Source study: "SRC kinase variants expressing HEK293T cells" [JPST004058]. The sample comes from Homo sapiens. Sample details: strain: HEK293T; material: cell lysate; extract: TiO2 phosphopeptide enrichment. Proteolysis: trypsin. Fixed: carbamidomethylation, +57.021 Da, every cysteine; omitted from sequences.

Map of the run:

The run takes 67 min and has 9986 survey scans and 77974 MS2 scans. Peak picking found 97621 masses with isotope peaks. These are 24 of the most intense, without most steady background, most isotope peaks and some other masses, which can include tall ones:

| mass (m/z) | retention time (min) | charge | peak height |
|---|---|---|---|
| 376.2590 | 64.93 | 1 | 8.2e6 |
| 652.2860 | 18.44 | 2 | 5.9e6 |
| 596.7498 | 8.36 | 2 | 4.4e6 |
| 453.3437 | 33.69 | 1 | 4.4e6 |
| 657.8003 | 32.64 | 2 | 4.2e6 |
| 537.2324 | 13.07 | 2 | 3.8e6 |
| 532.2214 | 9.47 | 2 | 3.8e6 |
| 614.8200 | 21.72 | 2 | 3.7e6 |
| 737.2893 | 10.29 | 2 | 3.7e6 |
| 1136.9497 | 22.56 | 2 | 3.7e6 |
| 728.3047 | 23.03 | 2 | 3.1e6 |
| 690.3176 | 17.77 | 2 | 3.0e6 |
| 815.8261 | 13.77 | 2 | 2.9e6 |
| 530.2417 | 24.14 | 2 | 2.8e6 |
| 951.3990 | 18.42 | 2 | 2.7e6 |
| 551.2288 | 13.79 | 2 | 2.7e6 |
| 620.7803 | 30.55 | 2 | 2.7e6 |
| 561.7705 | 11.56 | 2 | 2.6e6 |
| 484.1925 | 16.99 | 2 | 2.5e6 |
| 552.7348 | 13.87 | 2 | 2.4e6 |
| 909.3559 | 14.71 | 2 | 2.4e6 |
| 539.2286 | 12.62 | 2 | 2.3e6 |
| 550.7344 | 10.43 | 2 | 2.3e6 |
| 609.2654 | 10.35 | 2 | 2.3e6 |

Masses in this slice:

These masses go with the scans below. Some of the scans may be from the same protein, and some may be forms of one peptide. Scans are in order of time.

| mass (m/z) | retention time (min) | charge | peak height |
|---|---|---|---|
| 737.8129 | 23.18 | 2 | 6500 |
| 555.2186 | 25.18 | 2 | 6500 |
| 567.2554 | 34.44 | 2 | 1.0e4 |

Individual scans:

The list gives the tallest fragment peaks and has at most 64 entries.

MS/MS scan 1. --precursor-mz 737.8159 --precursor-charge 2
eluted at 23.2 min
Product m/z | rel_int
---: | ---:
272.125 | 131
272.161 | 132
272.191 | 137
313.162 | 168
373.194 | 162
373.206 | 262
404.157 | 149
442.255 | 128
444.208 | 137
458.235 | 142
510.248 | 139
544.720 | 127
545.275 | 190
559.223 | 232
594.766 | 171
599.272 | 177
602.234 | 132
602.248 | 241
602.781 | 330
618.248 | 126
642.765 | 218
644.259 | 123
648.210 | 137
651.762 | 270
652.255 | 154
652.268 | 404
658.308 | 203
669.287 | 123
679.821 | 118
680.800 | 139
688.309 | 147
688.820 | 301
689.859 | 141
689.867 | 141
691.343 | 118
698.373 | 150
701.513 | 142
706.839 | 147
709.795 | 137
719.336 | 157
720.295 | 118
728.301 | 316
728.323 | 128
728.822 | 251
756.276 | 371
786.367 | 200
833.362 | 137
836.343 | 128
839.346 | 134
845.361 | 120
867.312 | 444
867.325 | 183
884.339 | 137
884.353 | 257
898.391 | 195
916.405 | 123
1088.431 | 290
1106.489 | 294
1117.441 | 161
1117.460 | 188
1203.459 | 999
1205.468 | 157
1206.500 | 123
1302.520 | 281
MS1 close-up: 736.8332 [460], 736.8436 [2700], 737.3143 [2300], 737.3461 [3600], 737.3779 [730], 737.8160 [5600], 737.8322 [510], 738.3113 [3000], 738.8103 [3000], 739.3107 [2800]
Likeliest peptide: TAVDGFQSES(+79.97)PEK (confidence 0.90)
Protein: Chromodomain Y-like protein (CDYL, Q9Y232)
Labelled peaks: 272.125 [internal-VDG], 272.161 [b3], 373.206 [y3], 444.208 [b5], 544.720 [y9 2+], 602.234 [y10 2+], 602.781 [y11-H3PO4 2+], 642.765 [y11-H2O 2+], 651.762 [y11 2+], 652.268 [y11 2+ M+1], 658.308 [y6-H3PO4], 688.820 [parent-H3PO4 2+], 691.343 [a7], 719.336 [b7], 756.276 [y6], 786.367 [y7-H3PO4], 867.312 [y7-NH3], 884.339 [y7], 1088.431 [y9], 1203.459 [y10], 1302.520 [y11]

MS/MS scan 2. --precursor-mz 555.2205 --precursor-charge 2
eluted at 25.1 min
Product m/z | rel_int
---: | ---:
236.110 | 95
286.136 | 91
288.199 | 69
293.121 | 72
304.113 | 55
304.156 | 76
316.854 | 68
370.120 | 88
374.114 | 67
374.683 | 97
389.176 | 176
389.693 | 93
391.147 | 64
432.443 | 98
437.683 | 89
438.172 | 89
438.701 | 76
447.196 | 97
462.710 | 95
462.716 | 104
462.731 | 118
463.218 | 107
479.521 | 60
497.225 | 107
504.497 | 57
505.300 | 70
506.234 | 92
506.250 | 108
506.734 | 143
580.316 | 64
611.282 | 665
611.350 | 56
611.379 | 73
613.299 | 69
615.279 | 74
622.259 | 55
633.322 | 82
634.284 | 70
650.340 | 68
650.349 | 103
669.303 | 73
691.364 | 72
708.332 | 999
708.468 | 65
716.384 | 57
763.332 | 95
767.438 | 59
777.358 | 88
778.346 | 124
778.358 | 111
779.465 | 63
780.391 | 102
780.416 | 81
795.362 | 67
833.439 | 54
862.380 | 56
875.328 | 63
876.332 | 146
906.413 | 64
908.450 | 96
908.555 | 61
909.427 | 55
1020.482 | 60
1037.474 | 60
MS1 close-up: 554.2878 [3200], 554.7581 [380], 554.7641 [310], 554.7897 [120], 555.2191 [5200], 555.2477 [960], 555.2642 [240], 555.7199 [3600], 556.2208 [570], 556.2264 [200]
Likeliest peptide: SFS(+79.97)PGSYER (confidence 0.95)
Protein: Neurofibromin (NF1, P21359)
Labelled peaks: 304.156 [y2], 374.114 [a3], 389.176 [y7-H3PO4 2+], 438.172 [y7 2+], 462.716 [y8-H3PO4 2+], 463.218 [y8-H3PO4 2+ M+1], 506.234 [parent-H3PO4 2+], 611.282 [y5], 708.332 [y6], 777.358 [y7-H3PO4], 875.328 [y7]

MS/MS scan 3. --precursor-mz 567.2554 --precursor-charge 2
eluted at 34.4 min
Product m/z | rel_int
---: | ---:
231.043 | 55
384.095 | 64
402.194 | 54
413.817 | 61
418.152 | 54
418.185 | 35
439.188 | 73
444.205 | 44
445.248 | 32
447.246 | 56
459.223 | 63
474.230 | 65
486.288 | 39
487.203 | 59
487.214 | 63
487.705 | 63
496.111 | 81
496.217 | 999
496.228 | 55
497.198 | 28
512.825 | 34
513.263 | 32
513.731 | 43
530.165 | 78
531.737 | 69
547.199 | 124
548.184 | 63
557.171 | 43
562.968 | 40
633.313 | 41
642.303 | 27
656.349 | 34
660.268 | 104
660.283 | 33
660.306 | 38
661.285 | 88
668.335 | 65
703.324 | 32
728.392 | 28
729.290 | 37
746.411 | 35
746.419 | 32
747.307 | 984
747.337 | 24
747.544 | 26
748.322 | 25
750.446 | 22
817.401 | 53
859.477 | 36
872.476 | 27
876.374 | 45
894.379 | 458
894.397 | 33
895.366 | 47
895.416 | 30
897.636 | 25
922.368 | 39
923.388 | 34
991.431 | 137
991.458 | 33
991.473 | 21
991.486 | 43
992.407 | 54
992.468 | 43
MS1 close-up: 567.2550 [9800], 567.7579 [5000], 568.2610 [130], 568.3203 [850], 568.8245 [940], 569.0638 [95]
Likeliest peptide: AAPFSLEY(+79.97)R (confidence 0.99)
Protein: Inorganic pyrophosphatase (PPA1, Q15181)
Labelled peaks: 418.152 [y2], 445.248 [internal-PFSL], 474.230 [b5], 487.214 [y7-H2O 2+], 487.705 [y7-NH3 2+], 496.217 [y7 2+], 530.165 [y3-NH3], 531.737 [y8 2+], 547.199 [y3], 660.268 [y4], 729.290 [y5-H2O], 747.307 [y5], 876.374 [y6-H2O], 894.379 [y6], 991.431 [y7]

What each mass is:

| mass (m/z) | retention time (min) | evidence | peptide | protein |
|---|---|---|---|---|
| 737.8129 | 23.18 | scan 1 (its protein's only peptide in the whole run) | TAVDGFQSES(+79.97)PEK | CDYL (rests on one peptide) |
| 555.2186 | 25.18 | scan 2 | SFS(+79.97)PGSYER | NF1 |
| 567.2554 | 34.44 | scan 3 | AAPFSLEY(+79.97)R | PPA1 |